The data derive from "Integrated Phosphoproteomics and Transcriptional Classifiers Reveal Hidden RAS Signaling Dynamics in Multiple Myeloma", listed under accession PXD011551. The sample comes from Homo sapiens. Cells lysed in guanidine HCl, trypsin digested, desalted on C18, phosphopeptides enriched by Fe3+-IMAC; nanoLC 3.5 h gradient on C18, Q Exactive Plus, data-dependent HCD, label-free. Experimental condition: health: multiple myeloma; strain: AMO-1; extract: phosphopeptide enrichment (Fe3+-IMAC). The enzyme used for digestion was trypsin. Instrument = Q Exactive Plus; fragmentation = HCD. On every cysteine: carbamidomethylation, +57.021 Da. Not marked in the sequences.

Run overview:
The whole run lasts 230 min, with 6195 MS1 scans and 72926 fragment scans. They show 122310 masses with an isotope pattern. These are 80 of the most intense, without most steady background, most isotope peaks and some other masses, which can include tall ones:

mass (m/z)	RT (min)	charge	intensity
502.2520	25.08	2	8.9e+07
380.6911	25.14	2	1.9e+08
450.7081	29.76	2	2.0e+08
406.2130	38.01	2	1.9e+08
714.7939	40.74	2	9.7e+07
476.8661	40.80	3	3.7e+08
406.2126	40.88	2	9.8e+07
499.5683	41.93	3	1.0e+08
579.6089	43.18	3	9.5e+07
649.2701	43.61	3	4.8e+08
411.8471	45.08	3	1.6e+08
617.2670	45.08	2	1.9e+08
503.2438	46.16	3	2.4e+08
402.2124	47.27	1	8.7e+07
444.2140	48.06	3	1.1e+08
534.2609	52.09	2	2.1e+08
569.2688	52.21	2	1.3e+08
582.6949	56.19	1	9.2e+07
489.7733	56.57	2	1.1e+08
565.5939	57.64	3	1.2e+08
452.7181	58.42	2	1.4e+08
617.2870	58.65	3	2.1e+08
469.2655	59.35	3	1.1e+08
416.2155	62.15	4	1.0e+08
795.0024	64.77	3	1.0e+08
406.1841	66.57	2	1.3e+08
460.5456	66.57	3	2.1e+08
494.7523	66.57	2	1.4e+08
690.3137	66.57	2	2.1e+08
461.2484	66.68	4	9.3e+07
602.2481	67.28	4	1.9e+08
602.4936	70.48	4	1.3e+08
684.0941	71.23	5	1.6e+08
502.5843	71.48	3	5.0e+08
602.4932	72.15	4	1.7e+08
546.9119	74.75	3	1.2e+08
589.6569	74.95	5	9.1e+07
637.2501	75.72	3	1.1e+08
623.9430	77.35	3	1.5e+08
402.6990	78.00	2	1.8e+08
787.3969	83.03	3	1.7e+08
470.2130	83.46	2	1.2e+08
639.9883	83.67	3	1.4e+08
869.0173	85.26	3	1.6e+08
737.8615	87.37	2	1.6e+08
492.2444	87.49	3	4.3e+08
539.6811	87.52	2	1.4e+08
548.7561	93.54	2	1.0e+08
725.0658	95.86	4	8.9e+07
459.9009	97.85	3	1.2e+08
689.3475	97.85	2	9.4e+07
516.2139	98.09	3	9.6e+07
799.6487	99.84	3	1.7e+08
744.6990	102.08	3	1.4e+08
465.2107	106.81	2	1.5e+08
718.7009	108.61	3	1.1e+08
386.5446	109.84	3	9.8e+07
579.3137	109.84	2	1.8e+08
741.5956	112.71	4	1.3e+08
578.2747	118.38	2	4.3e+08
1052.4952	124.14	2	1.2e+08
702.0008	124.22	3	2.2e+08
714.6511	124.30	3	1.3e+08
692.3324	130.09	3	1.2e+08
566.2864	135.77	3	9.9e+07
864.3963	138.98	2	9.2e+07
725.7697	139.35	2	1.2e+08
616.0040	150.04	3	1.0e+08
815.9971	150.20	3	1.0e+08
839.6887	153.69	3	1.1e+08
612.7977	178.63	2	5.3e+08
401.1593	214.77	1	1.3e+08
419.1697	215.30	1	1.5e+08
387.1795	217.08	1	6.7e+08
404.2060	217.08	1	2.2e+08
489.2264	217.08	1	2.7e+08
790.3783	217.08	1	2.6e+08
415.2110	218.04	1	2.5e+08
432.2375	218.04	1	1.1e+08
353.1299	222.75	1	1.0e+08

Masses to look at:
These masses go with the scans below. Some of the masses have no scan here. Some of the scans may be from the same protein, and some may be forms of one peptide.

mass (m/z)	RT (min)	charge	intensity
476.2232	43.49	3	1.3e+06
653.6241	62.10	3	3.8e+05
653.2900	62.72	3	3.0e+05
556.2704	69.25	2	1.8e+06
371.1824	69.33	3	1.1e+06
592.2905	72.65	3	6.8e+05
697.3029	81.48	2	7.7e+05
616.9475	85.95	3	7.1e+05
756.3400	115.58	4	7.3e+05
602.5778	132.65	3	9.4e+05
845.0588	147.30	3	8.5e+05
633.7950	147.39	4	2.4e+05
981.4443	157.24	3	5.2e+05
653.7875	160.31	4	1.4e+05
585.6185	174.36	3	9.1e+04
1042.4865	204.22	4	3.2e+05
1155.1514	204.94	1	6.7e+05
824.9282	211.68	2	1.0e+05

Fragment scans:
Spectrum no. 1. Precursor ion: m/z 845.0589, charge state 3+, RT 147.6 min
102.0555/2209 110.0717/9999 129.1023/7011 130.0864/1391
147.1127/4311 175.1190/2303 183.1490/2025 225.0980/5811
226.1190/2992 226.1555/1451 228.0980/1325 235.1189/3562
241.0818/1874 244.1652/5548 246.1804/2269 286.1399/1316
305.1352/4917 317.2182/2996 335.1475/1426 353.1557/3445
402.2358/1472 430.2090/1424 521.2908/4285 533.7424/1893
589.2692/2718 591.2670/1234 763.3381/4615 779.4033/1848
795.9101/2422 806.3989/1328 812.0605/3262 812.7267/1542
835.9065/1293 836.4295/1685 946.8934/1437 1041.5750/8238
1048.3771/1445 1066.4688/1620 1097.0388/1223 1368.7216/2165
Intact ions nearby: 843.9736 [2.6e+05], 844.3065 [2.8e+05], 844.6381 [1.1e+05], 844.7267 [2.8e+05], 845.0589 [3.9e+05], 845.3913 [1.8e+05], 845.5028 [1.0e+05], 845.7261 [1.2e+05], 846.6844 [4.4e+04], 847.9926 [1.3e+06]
Putative peptide: HSQPSPEPHS[+79.9663]PTEPPAWGSSIVK selected as M+1
Conf.: 90%
From: DENN domain-containing protein 4C (DENND4C, Q5VZ89)
Peak assignments: 110.0717 (imm H) | 1041.5750 (y10) | 129.1023 (y1-H2O) | 225.0980 (b2) | 763.3381 (b7) | 147.1127 (y1) | 521.2908 (y10++) | 235.1189 (internal PH) | 353.1557 (b3) | 812.0605 (parent-H3PO4+++) | 226.1190 (internal QP) | 246.1804 (y2) | 102.0555 (imm E) | 1368.7216 (y13) | 533.7424 (b10-H3PO4++) | 836.4295 (y16-H3PO4++) | 1066.4688 (b10-H3PO4) | 335.1475 (b3-H2O) | 130.0864 (y1-NH3)

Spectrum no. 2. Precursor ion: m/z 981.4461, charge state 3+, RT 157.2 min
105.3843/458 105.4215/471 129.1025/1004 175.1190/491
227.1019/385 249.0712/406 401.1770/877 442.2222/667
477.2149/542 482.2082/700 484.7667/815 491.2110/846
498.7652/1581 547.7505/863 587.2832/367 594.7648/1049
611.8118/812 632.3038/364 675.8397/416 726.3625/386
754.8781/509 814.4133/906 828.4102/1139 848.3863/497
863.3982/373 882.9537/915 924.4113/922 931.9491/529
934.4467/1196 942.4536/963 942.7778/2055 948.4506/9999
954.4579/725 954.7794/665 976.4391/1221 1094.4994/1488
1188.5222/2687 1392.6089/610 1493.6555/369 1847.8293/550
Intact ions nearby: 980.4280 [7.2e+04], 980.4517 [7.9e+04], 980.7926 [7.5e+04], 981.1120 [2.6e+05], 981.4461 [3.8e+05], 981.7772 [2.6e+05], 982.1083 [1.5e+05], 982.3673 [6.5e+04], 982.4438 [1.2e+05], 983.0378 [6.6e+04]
Putative peptide: REDS[+79.9663]RGSLIPEGATGFPDQGNTGENTR selected as M+1
Conf.: 50%
Runners-up: REDSRGS[+79.9663]LIPEGATGFPDQGNTGENTR selected as M+1, probability 40%
Positional isomers that this scan does not fully resolve.
From: Dedicator of cytokinesis protein 11 (DOCK11, Q5JSL3)
Peak assignments for the leading candidate: 948.4506 (parent-H3PO4+++) | 1188.5222 (y11) | 498.7652 (b9-H3PO4++) | 1094.4994 (b9) | 976.4391 (y9) | 934.4467 (b18-H3PO4++) | 828.4102 (b16-H3PO4++) | 594.7648 (y11++) | 924.4113 (y18++) | 401.1770 (b3) | 547.7505 (b9++) | 491.2110 (b8++) | 611.8118 (b11-H3PO4++) | 482.2082 (b8-H2O++) | 442.2222 (b8-H3PO4++) | 1392.6089 (y13) | 1847.8293 (y18) | 754.8781 (b15-H3PO4++) | 848.3863 (y8) | 175.1190 (y1) | 675.8397 (b13-H3PO4++) | 726.3625 (b14-H3PO4++) | 227.1019 (internal PE) | 1493.6555 (y14)

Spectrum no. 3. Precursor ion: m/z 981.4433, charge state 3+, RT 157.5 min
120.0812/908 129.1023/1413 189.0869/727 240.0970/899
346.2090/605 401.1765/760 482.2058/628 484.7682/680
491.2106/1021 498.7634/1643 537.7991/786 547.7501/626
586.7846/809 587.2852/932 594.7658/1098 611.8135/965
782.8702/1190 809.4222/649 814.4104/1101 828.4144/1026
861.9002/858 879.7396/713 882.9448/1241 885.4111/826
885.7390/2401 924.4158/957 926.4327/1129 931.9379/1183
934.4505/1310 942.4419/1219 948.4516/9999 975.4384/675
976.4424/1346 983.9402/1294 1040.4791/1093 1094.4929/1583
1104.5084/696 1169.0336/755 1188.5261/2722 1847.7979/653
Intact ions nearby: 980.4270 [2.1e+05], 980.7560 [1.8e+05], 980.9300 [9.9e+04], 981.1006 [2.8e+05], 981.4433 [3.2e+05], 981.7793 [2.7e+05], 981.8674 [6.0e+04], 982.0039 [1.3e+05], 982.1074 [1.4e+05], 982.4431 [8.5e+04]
Putative peptide: REDS[+79.9663]RGSLIPEGATGFPDQGNTGENTR selected as M+1
Conf.: 35%
Runners-up: REDSRGS[+79.9663]LIPEGATGFPDQGNTGENTR selected as M+1, probability 25%
Positional isomers that this scan does not fully resolve.
From: Dedicator of cytokinesis protein 11 (DOCK11, Q5JSL3), if the peptide is right
Peak assignments for the leading candidate: 948.4516 (parent-H3PO4+++) | 1188.5261 (y11) | 498.7634 (b9-H3PO4++) | 1094.4929 (b9) | 976.4424 (y9) | 934.4505 (b18-H3PO4++) | 594.7658 (y11++) | 828.4144 (b16-H3PO4++) | 491.2106 (b8++) | 611.8135 (b11-H3PO4++) | 924.4158 (y18++) | 587.2852 (b10-H2O++) | 120.0812 (imm F) | 401.1765 (b3) | 975.4384 (parent-NH3+++) | 1847.7979 (y18) | 482.2058 (b8-H2O++) | 547.7501 (b9++)

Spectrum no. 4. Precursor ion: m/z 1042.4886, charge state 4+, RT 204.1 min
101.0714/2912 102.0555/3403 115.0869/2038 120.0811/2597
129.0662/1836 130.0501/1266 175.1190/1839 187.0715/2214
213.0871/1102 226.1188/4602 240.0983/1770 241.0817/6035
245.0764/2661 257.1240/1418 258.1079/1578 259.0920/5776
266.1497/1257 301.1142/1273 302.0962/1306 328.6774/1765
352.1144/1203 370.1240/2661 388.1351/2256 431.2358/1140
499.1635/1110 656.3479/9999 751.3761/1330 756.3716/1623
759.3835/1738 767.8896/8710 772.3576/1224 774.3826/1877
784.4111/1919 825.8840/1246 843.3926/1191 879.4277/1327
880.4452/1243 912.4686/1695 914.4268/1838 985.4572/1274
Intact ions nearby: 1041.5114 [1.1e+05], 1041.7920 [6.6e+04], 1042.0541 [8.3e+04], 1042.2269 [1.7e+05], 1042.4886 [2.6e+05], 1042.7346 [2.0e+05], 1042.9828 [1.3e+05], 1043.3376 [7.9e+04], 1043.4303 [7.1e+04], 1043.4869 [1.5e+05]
Putative peptide: unidentified

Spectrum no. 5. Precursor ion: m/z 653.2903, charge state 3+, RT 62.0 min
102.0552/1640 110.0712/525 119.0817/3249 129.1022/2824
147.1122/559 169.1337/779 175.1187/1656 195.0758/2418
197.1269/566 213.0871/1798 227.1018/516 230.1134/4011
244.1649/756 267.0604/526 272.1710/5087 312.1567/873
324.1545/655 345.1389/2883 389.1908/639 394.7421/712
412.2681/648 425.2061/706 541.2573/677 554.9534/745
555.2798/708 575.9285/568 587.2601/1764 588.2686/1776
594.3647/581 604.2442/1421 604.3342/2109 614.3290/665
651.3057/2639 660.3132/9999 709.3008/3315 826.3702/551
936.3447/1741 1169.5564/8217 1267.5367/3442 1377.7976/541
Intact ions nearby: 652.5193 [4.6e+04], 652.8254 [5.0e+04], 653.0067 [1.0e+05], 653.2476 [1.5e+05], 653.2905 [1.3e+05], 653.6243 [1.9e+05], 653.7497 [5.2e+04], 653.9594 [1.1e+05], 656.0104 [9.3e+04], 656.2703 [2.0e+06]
Putative peptide: TQDPVPPET[+79.9663]PSDSDHKK
Conf.: 60%
Runners-up: TQDPVPPETPS[+79.9663]DSDHKK, probability 30%
Positional isomers that this scan does not fully resolve.
From: Mediator of RNA polymerase II transcription subunit 19 (MED19, A0JLT2)
Peak assignments for the leading candidate: 660.3132 (y12-H3PO4++) | 230.1134 (b2) | 709.3008 (y12++) | 345.1389 (b3) | 129.1022 (y1-H2O) | 213.0871 (b2-NH3) | 102.0552 (imm E) | 312.1567 (internal DPV) | 541.2573 (b5) | 614.3290 (y5) | 324.1545 (internal PPE) | 412.2681 (y3) | 147.1122 (y1) | 110.0712 (imm H)

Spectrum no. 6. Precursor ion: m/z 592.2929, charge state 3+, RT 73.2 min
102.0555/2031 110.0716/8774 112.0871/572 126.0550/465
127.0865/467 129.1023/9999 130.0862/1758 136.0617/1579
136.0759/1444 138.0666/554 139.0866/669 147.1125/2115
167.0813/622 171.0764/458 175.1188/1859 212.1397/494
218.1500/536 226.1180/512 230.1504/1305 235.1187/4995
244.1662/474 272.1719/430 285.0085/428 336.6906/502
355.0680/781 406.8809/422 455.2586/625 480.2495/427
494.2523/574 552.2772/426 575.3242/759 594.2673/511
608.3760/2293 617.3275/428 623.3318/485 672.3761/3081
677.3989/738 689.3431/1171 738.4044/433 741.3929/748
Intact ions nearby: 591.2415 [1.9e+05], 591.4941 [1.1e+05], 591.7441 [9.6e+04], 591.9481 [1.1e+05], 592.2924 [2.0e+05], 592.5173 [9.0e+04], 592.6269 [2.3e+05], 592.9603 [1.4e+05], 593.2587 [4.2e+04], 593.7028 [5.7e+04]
Putative peptide: HPTGNSITKS[+79.9663]PPLM[+15.9949]AK
Conf.: 80%
Runners-up: HPTGNSIT[+79.9663]KSPPLM[+15.9949]AK, probability 10%
Positional isomers that this scan does not fully resolve.
From: DENN domain-containing protein 4C (DENND4C, Q5VZ89)
Peak assignments for the leading candidate: 129.1023 (y1-H2O) | 110.0716 (imm H) | 235.1187 (b2) | 672.3761 (y6) | 608.3760 (y6-CH4SO) | 147.1125 (y1) | 130.0862 (y1-NH3) | 230.1504 (internal TK) | 689.3431 (b7-H2O) | 575.3242 (y5) | 741.3929 (y7-H3PO4) | 218.1500 (y2) | 594.2673 (b6) | 336.6906 (y6++) | 212.1397 (internal TK-H2O)

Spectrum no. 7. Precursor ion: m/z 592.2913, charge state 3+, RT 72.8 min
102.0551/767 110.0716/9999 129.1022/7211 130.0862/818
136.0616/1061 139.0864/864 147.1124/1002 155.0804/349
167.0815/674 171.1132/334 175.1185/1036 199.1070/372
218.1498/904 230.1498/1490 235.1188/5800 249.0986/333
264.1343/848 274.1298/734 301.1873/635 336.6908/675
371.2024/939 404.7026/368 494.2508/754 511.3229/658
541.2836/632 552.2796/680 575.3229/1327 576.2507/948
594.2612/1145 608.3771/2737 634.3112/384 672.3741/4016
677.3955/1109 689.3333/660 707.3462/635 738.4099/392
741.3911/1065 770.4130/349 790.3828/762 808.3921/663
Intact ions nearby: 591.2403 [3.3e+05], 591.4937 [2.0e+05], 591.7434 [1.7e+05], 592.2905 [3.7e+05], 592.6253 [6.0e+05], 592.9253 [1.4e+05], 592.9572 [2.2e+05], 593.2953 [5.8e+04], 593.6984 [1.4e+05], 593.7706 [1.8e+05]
Putative peptide: HPTGNSITKS[+79.9663]PPLM[+15.9949]AK
Conf.: 99%
From: DENN domain-containing protein 4C (DENND4C, Q5VZ89)
Peak assignments: 110.0716 (imm H) | 129.1022 (y1-H2O) | 235.1188 (b2) | 672.3741 (y6) | 608.3771 (y6-CH4SO) | 230.1498 (internal TK) | 575.3229 (y5) | 594.2612 (b6) | 741.3911 (y7-H3PO4) | 147.1124 (y1) | 576.2507 (b6-H2O) | 371.2024 (y7-H3PO4++) | 218.1498 (y2) | 130.0862 (y1-NH3) | 790.3828 (b8-H2O) | 336.6908 (y6++) | 808.3921 (b8) | 689.3333 (b7-H2O) | 511.3229 (y5-CH4SO) | 301.1873 (y3-CH4SO) | 707.3462 (b7) | 199.1070 (internal PT) | 404.7026 (b8++) | 770.4130 (y15-H3PO4++) | 171.1132 (internal PT-CO)

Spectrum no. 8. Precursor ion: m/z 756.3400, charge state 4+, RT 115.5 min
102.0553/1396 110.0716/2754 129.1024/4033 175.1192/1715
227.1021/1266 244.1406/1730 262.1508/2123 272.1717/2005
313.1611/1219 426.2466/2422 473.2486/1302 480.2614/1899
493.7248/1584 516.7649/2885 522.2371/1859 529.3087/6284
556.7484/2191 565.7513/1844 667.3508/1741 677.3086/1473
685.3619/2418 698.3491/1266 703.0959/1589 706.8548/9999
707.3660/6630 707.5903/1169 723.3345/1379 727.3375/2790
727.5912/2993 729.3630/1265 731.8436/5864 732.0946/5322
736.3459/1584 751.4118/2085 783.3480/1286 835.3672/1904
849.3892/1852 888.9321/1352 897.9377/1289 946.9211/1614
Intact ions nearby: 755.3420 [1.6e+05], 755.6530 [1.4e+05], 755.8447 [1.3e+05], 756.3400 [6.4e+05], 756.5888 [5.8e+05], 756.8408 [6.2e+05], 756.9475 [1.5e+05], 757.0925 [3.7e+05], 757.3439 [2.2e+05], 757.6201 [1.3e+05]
Putative peptide: RSS[+79.9663]LPLDHGSPAQENPESEKSS[+79.9663]PAVSR
Conf.: 60%
Runners-up: RSS[+79.9663]LPLDHGSPAQENPESEKS[+79.9663]SPAVSR, probability 15%; RS[+79.9663]SLPLDHGSPAQENPESEKSS[+79.9663]PAVSR, probability 15%
Positional isomers that this scan does not fully resolve.
From: DENN domain-containing protein 4C (DENND4C, Q5VZ89)
Peak assignments for the leading candidate: 529.3087 (y5) | 731.8436 (parent-H3PO4++++) | 732.0946 (parent-H3PO4++++ 13C) | 516.7649 (b10-H3PO4++) | 110.0716 (imm H) | 426.2466 (b4-H3PO4) | 685.3619 (y7-H3PO4) | 556.7484 (b10-H2O++) | 262.1508 (y2) | 751.4118 (b7-H3PO4) | 835.3672 (b15++) | 522.2371 (b9++) | 849.3892 (b7) | 565.7513 (b10++) | 244.1406 (b2) | 175.1192 (y1) | 946.9211 (y17++) | 493.7248 (b8++) | 677.3086 (y12++) | 102.0553 (imm E) | 473.2486 (b9-H3PO4++) | 897.9377 (y17-H3PO4++) | 783.3480 (y7) | 227.1021 (internal PE) | 729.3630 (b14-H3PO4++) | 313.1611 (b3-H3PO4)

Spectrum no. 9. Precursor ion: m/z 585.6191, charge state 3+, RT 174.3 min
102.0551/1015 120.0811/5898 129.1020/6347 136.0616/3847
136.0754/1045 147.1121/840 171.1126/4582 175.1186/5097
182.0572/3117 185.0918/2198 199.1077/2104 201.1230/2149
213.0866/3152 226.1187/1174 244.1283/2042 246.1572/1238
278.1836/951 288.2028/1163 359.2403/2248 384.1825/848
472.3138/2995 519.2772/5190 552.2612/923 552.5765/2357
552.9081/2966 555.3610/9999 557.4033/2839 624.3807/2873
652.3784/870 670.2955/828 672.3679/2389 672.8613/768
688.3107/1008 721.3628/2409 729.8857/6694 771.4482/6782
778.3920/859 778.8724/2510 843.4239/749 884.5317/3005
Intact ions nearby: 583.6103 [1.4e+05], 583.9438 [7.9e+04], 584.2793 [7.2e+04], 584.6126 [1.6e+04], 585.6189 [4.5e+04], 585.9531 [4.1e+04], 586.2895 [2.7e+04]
Putative peptide: TPDSEDKLFS[+79.9663]PVIAR
Conf.: 99%
From: DENN domain-containing protein 4C (DENND4C, Q5VZ89)
Peak assignments: 555.3610 (y5) | 771.4482 (y7-H3PO4) | 729.8857 (y13-H3PO4++) | 120.0811 (imm F) | 175.1186 (y1) | 171.1126 (a2) | 213.0866 (internal PD) | 884.5317 (y8-H3PO4) | 624.3807 (y6-H3PO4) | 778.8724 (y13++) | 721.3628 (y12++) | 672.3679 (y12-H3PO4++) | 359.2403 (y3) | 185.0918 (internal PD-CO) | 199.1077 (b2) | 244.1283 (internal DK) | 246.1572 (y2) | 102.0551 (imm E) | 278.1836 (y5++)

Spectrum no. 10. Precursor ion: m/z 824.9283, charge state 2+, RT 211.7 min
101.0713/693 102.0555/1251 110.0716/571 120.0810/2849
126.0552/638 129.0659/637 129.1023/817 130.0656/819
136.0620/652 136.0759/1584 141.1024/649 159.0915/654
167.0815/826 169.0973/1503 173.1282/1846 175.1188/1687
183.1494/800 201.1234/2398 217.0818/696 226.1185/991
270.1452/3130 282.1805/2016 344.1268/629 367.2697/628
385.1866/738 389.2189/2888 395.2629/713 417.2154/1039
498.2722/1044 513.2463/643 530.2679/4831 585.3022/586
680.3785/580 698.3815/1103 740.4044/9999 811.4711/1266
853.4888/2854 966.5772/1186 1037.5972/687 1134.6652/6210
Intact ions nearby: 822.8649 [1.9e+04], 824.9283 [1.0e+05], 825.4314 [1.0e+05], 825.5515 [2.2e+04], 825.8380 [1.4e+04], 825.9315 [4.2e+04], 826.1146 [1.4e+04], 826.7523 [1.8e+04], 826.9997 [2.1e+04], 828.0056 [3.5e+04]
Putative peptide: SIS[+79.9663]FPALLPIPGSNR
Conf.: 95%
From: Trafficking kinesin-binding protein 2 (TRAK2, O60296)
Peak assignments: 740.4044 (y7) | 1134.6652 (y11) | 530.2679 (y5) | 270.1452 (b3-H3PO4) | 853.4888 (y8) | 120.0810 (imm F) | 201.1234 (b2) | 282.1805 (internal PAL) | 173.1282 (a2) | 175.1188 (y1) | 169.0973 (internal PA) | 811.4711 (b8-H3PO4) | 966.5772 (y9) | 698.3815 (b7-H3PO4) | 417.2154 (b4-H3PO4) | 395.2629 (internal PALL) | 141.1024 (internal PA-CO) | 513.2463 (y5-NH3) | 585.3022 (b6-H3PO4)

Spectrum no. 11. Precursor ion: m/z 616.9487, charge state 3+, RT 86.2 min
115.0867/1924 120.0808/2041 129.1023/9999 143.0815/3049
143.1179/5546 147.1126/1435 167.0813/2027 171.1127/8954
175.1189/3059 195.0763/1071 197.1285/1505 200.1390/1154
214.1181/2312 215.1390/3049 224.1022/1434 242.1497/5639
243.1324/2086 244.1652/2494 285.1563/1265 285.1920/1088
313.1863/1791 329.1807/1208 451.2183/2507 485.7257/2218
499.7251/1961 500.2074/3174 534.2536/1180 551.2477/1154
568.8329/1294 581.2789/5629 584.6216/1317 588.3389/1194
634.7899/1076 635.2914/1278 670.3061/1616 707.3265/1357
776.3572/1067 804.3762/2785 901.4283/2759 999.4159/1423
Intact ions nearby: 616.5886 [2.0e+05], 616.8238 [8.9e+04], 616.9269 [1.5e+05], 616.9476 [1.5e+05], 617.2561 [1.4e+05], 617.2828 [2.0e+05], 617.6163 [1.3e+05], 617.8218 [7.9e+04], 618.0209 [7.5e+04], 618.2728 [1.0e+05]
Putative peptide: AKESDFSDTLS[+79.9663]PSKEK
Conf.: 60%
Runners-up: AKESDFS[+79.9663]DTLSPSKEK, probability 10%; AKES[+79.9663]DFSDTLSPSKEK, probability 10%; AKESDFSDT[+79.9663]LSPSKEK, probability 10%
Positional isomers that this scan does not fully resolve.
From: Sarcolemmal membrane-associated protein (SLMAP, Q14BN4)
Peak assignments for the leading candidate: 129.1023 (y1-H2O) | 120.0808 (imm F) | 147.1126 (y1) | 329.1807 (b3) | 588.3389 (y5) | 200.1390 (b2) | 776.3572 (y14-H3PO4++)

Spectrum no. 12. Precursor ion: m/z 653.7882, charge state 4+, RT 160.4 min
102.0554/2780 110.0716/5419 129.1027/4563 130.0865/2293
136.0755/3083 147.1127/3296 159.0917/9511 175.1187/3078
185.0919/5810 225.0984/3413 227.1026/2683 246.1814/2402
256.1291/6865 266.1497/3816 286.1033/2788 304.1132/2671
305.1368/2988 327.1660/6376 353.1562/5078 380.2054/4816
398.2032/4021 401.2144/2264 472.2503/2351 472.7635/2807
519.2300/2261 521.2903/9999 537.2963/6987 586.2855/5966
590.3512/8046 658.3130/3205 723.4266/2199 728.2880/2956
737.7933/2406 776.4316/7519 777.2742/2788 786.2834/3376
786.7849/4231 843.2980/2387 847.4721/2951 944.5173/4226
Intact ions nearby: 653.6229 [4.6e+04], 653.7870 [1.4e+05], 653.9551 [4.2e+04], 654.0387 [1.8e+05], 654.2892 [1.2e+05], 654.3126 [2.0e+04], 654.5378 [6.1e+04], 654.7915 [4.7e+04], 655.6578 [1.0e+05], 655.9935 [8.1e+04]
Putative peptide: HSQPS[+79.9663]PEPHS[+79.9663]PTEPPAWGSSIVK
Conf.: 90%
Runners-up: HSQPS[+79.9663]PEPHSPT[+79.9663]EPPAWGSSIVK, probability 5%
Positional isomers that this scan does not fully resolve.
From: DENN domain-containing protein 4C (DENND4C, Q5VZ89)
Peak assignments for the leading candidate: 521.2903 (y10++) | 159.0917 (imm W) | 590.3512 (y6) | 776.4316 (y7) | 110.0716 (imm H) | 353.1562 (b3) | 380.2054 (y7-NH3++) | 129.1027 (y1-H2O) | 786.7849 (b13++ 13C) | 944.5173 (y9) | 266.1497 (internal PPA) | 225.0984 (b2) | 786.2834 (b13++) | 147.1127 (y1) | 847.4721 (y8) | 472.7635 (y9++) | 777.2742 (b13-H2O++) | 102.0554 (imm E) | 227.1026 (internal PE) | 246.1814 (y2) | 843.2980 (b7) | 130.0865 (y1-NH3) | 519.2300 (b5-H3PO4)

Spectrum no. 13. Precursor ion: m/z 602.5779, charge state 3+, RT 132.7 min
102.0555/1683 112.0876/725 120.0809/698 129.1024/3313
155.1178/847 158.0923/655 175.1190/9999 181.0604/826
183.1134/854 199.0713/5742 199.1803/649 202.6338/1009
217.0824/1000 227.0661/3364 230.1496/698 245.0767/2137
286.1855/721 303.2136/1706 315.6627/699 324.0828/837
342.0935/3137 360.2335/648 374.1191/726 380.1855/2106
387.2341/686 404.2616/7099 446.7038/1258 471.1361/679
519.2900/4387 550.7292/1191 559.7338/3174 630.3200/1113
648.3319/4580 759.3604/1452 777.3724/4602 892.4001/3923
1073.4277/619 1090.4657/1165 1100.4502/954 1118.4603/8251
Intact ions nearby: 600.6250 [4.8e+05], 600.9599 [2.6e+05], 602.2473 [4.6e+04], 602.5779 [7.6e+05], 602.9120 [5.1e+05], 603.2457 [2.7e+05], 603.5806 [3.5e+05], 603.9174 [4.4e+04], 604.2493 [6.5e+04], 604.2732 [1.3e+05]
Putative peptide: no confident match

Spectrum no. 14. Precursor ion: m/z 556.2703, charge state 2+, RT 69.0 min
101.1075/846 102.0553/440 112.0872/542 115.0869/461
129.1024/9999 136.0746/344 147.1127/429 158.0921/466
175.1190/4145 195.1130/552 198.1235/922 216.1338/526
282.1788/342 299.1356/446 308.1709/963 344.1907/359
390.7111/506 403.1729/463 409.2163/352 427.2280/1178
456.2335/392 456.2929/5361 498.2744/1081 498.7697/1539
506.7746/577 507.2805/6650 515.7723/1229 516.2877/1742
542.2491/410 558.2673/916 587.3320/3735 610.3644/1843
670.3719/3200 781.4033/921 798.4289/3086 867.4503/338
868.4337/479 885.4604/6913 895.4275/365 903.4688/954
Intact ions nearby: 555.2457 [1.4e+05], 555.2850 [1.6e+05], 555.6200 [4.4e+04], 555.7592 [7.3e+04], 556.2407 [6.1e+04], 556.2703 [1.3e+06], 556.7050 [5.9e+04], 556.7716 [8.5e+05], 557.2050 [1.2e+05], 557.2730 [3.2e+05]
Putative peptide: KSQT[+79.9663]MPALR
Conf.: 99%
From: Dedicator of cytokinesis protein 11 (DOCK11, Q5JSL3)
Peak assignments: 885.4604 (y8-H3PO4) | 507.2805 (parent-H3PO4++) | 456.2929 (y4) | 175.1190 (y1) | 587.3320 (y5) | 670.3719 (y6-H3PO4) | 798.4289 (y7-H3PO4) | 427.2280 (b4-H3PO4) | 198.1235 (b2-H2O) | 558.2673 (b5-H3PO4) | 101.1075 (a1) | 112.0872 (imm R-NH3) | 216.1338 (b2) | 158.0921 (y1-NH3) | 344.1907 (b3) | 282.1788 (internal PAL)

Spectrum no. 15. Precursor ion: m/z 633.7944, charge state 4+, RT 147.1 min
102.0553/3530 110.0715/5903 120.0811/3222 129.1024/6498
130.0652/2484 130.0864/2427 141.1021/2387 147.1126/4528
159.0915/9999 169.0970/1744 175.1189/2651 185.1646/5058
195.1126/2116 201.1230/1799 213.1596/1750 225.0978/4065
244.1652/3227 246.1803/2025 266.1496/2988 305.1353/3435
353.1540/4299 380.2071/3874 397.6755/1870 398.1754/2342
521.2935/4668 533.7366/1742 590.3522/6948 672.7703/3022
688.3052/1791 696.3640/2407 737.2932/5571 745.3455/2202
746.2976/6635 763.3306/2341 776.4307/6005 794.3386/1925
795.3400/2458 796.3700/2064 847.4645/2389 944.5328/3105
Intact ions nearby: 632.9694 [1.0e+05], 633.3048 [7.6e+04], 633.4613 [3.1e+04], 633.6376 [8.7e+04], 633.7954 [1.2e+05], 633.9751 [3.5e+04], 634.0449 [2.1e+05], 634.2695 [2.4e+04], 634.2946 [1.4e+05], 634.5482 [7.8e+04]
Compared with scan 12, the neutral mass is about 79.98 Da lighter. Recurring here: that scan's b3, y1, y2, y6, y7, y8, y9 and y10++. Shifted by that mass, divided by the ion's charge: that scan's b7 to 763.3306, b13++ to 746.2976.
Putative peptide: HSQPSPEPHS[+79.9663]PTEPPAWGSSIVK
Conf.: 65%
Runners-up: HSQPS[+79.9663]PEPHSPTEPPAWGSSIVK, probability 30%
Positional isomers that this scan does not fully resolve.
From: DENN domain-containing protein 4C (DENND4C, Q5VZ89)
Peak assignments for the leading candidate: 159.0915 (imm W) | 590.3522 (y6) | 746.2976 (b13++) | 129.1024 (y1-H2O) | 776.4307 (y7) | 110.0715 (imm H) | 737.2932 (b13-H2O++) | 185.1646 (internal IV-CO) | 521.2935 (y10++) | 147.1126 (y1) | 353.1540 (b3) | 225.0978 (b2) | 380.2071 (y7-NH3++) | 102.0553 (imm E) | 944.5328 (y9) | 672.7703 (b12-H2O++) | 266.1496 (internal PPA) | 130.0864 (y1-NH3) | 847.4645 (y8) | 141.1021 (internal PA-CO) | 763.3306 (b7) | 195.1126 (internal PP) | 246.1803 (y2) | 201.1230 (internal SI) | 213.1596 (internal IV) | 169.0970 (internal PA) | 533.7366 (b10-H3PO4++)

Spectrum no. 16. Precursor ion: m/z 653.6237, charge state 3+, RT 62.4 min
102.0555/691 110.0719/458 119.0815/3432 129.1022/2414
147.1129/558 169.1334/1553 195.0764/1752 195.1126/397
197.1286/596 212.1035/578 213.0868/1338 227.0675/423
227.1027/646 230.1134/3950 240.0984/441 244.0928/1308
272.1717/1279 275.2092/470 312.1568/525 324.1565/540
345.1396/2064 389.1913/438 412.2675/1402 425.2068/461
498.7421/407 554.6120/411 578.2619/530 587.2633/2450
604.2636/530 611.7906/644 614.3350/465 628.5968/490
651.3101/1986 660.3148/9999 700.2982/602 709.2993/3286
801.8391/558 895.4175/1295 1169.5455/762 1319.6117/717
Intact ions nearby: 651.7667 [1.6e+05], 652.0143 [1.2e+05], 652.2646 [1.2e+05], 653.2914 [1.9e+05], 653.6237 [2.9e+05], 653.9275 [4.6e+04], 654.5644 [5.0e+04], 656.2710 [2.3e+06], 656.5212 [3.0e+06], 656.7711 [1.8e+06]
Putative peptide: TQDPVPPETPS[+79.9663]DSDHKK selected as M+1
Conf.: 65%
Runners-up: TQDPVPPET[+79.9663]PSDSDHKK selected as M+1, probability 25%; TQDPVPPETPSDS[+79.9663]DHKK selected as M+1, probability 5%
Positional isomers that this scan does not fully resolve.
From: Mediator of RNA polymerase II transcription subunit 19 (MED19, A0JLT2)
Peak assignments for the leading candidate: 660.3148 (y12-H3PO4++) | 230.1134 (b2) | 709.2993 (y12++) | 129.1022 (y1-H2O) | 345.1396 (b3) | 169.1334 (internal PV-CO) | 412.2675 (y3) | 213.0868 (b2-NH3) | 244.0928 (internal QD) | 895.4175 (y8-H3PO4) | 1319.6117 (y12-H3PO4) | 102.0555 (imm E) | 227.1027 (internal PE) | 611.7906 (y11-H3PO4++) | 700.2982 (y12-H2O++) | 197.1286 (internal PV) | 212.1035 (b2-H2O) | 147.1129 (y1) | 324.1565 (internal PPE) | 312.1568 (internal DPV) | 275.2092 (y2) | 614.3350 (y5) | 425.2068 (internal PPET) | 110.0719 (imm H) | 498.7421 (y9-H3PO4++) | 195.1126 (internal PP)

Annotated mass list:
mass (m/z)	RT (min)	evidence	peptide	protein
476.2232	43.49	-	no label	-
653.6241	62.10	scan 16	TQDPVPPETPS[+79.9663]DSDHKK selected as M+1 (site uncertain)	MED19
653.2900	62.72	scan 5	TQDPVPPET[+79.9663]PSDSDHKK (site uncertain)	MED19
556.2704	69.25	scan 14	KSQT[+79.9663]MPALR	DOCK11
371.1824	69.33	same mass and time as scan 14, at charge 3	KSQT[+79.9663]MPALR	DOCK11
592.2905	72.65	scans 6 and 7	HPTGNSITKS[+79.9663]PPLM[+15.9949]AK	DENND4C
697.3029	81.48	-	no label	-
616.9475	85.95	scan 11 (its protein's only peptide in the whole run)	AKESDFSDTLS[+79.9663]PSKEK (site uncertain)	SLMAP (rests on one peptide)
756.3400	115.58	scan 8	RSS[+79.9663]LPLDHGSPAQENPESEKSS[+79.9663]PAVSR (site uncertain)	DENND4C
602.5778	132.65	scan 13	no label	-
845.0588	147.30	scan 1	HSQPSPEPHS[+79.9663]PTEPPAWGSSIVK selected as M+1	DENND4C
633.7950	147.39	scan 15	HSQPSPEPHS[+79.9663]PTEPPAWGSSIVK (site uncertain)	DENND4C
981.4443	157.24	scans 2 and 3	REDS[+79.9663]RGSLIPEGATGFPDQGNTGENTR selected as M+1 (site uncertain)	DOCK11
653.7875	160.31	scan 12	HSQPS[+79.9663]PEPHS[+79.9663]PTEPPAWGSSIVK (site uncertain)	DENND4C
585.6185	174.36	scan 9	TPDSEDKLFS[+79.9663]PVIAR	DENND4C
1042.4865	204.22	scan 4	no label	-
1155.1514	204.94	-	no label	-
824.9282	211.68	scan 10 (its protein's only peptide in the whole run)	SIS[+79.9663]FPALLPIPGSNR	TRAK2 (rests on one peptide)

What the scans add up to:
- Scans 1, 6, 7, 8, 9, 12 and 15: 4 peptides of DENN domain-containing protein 4C (DENND4C, Q5VZ89). These scans cover residues 732-747, 964-986, 1216-1230 and 1276-1302 of its 1909 residues.
- Scans 2 and 14: 2 peptides of Dedicator of cytokinesis protein 11 (DOCK11, Q5JSL3). These scans cover residues 1234-1260 and 1349-1357 of its 2073 residues. Scan 3 may belong here too.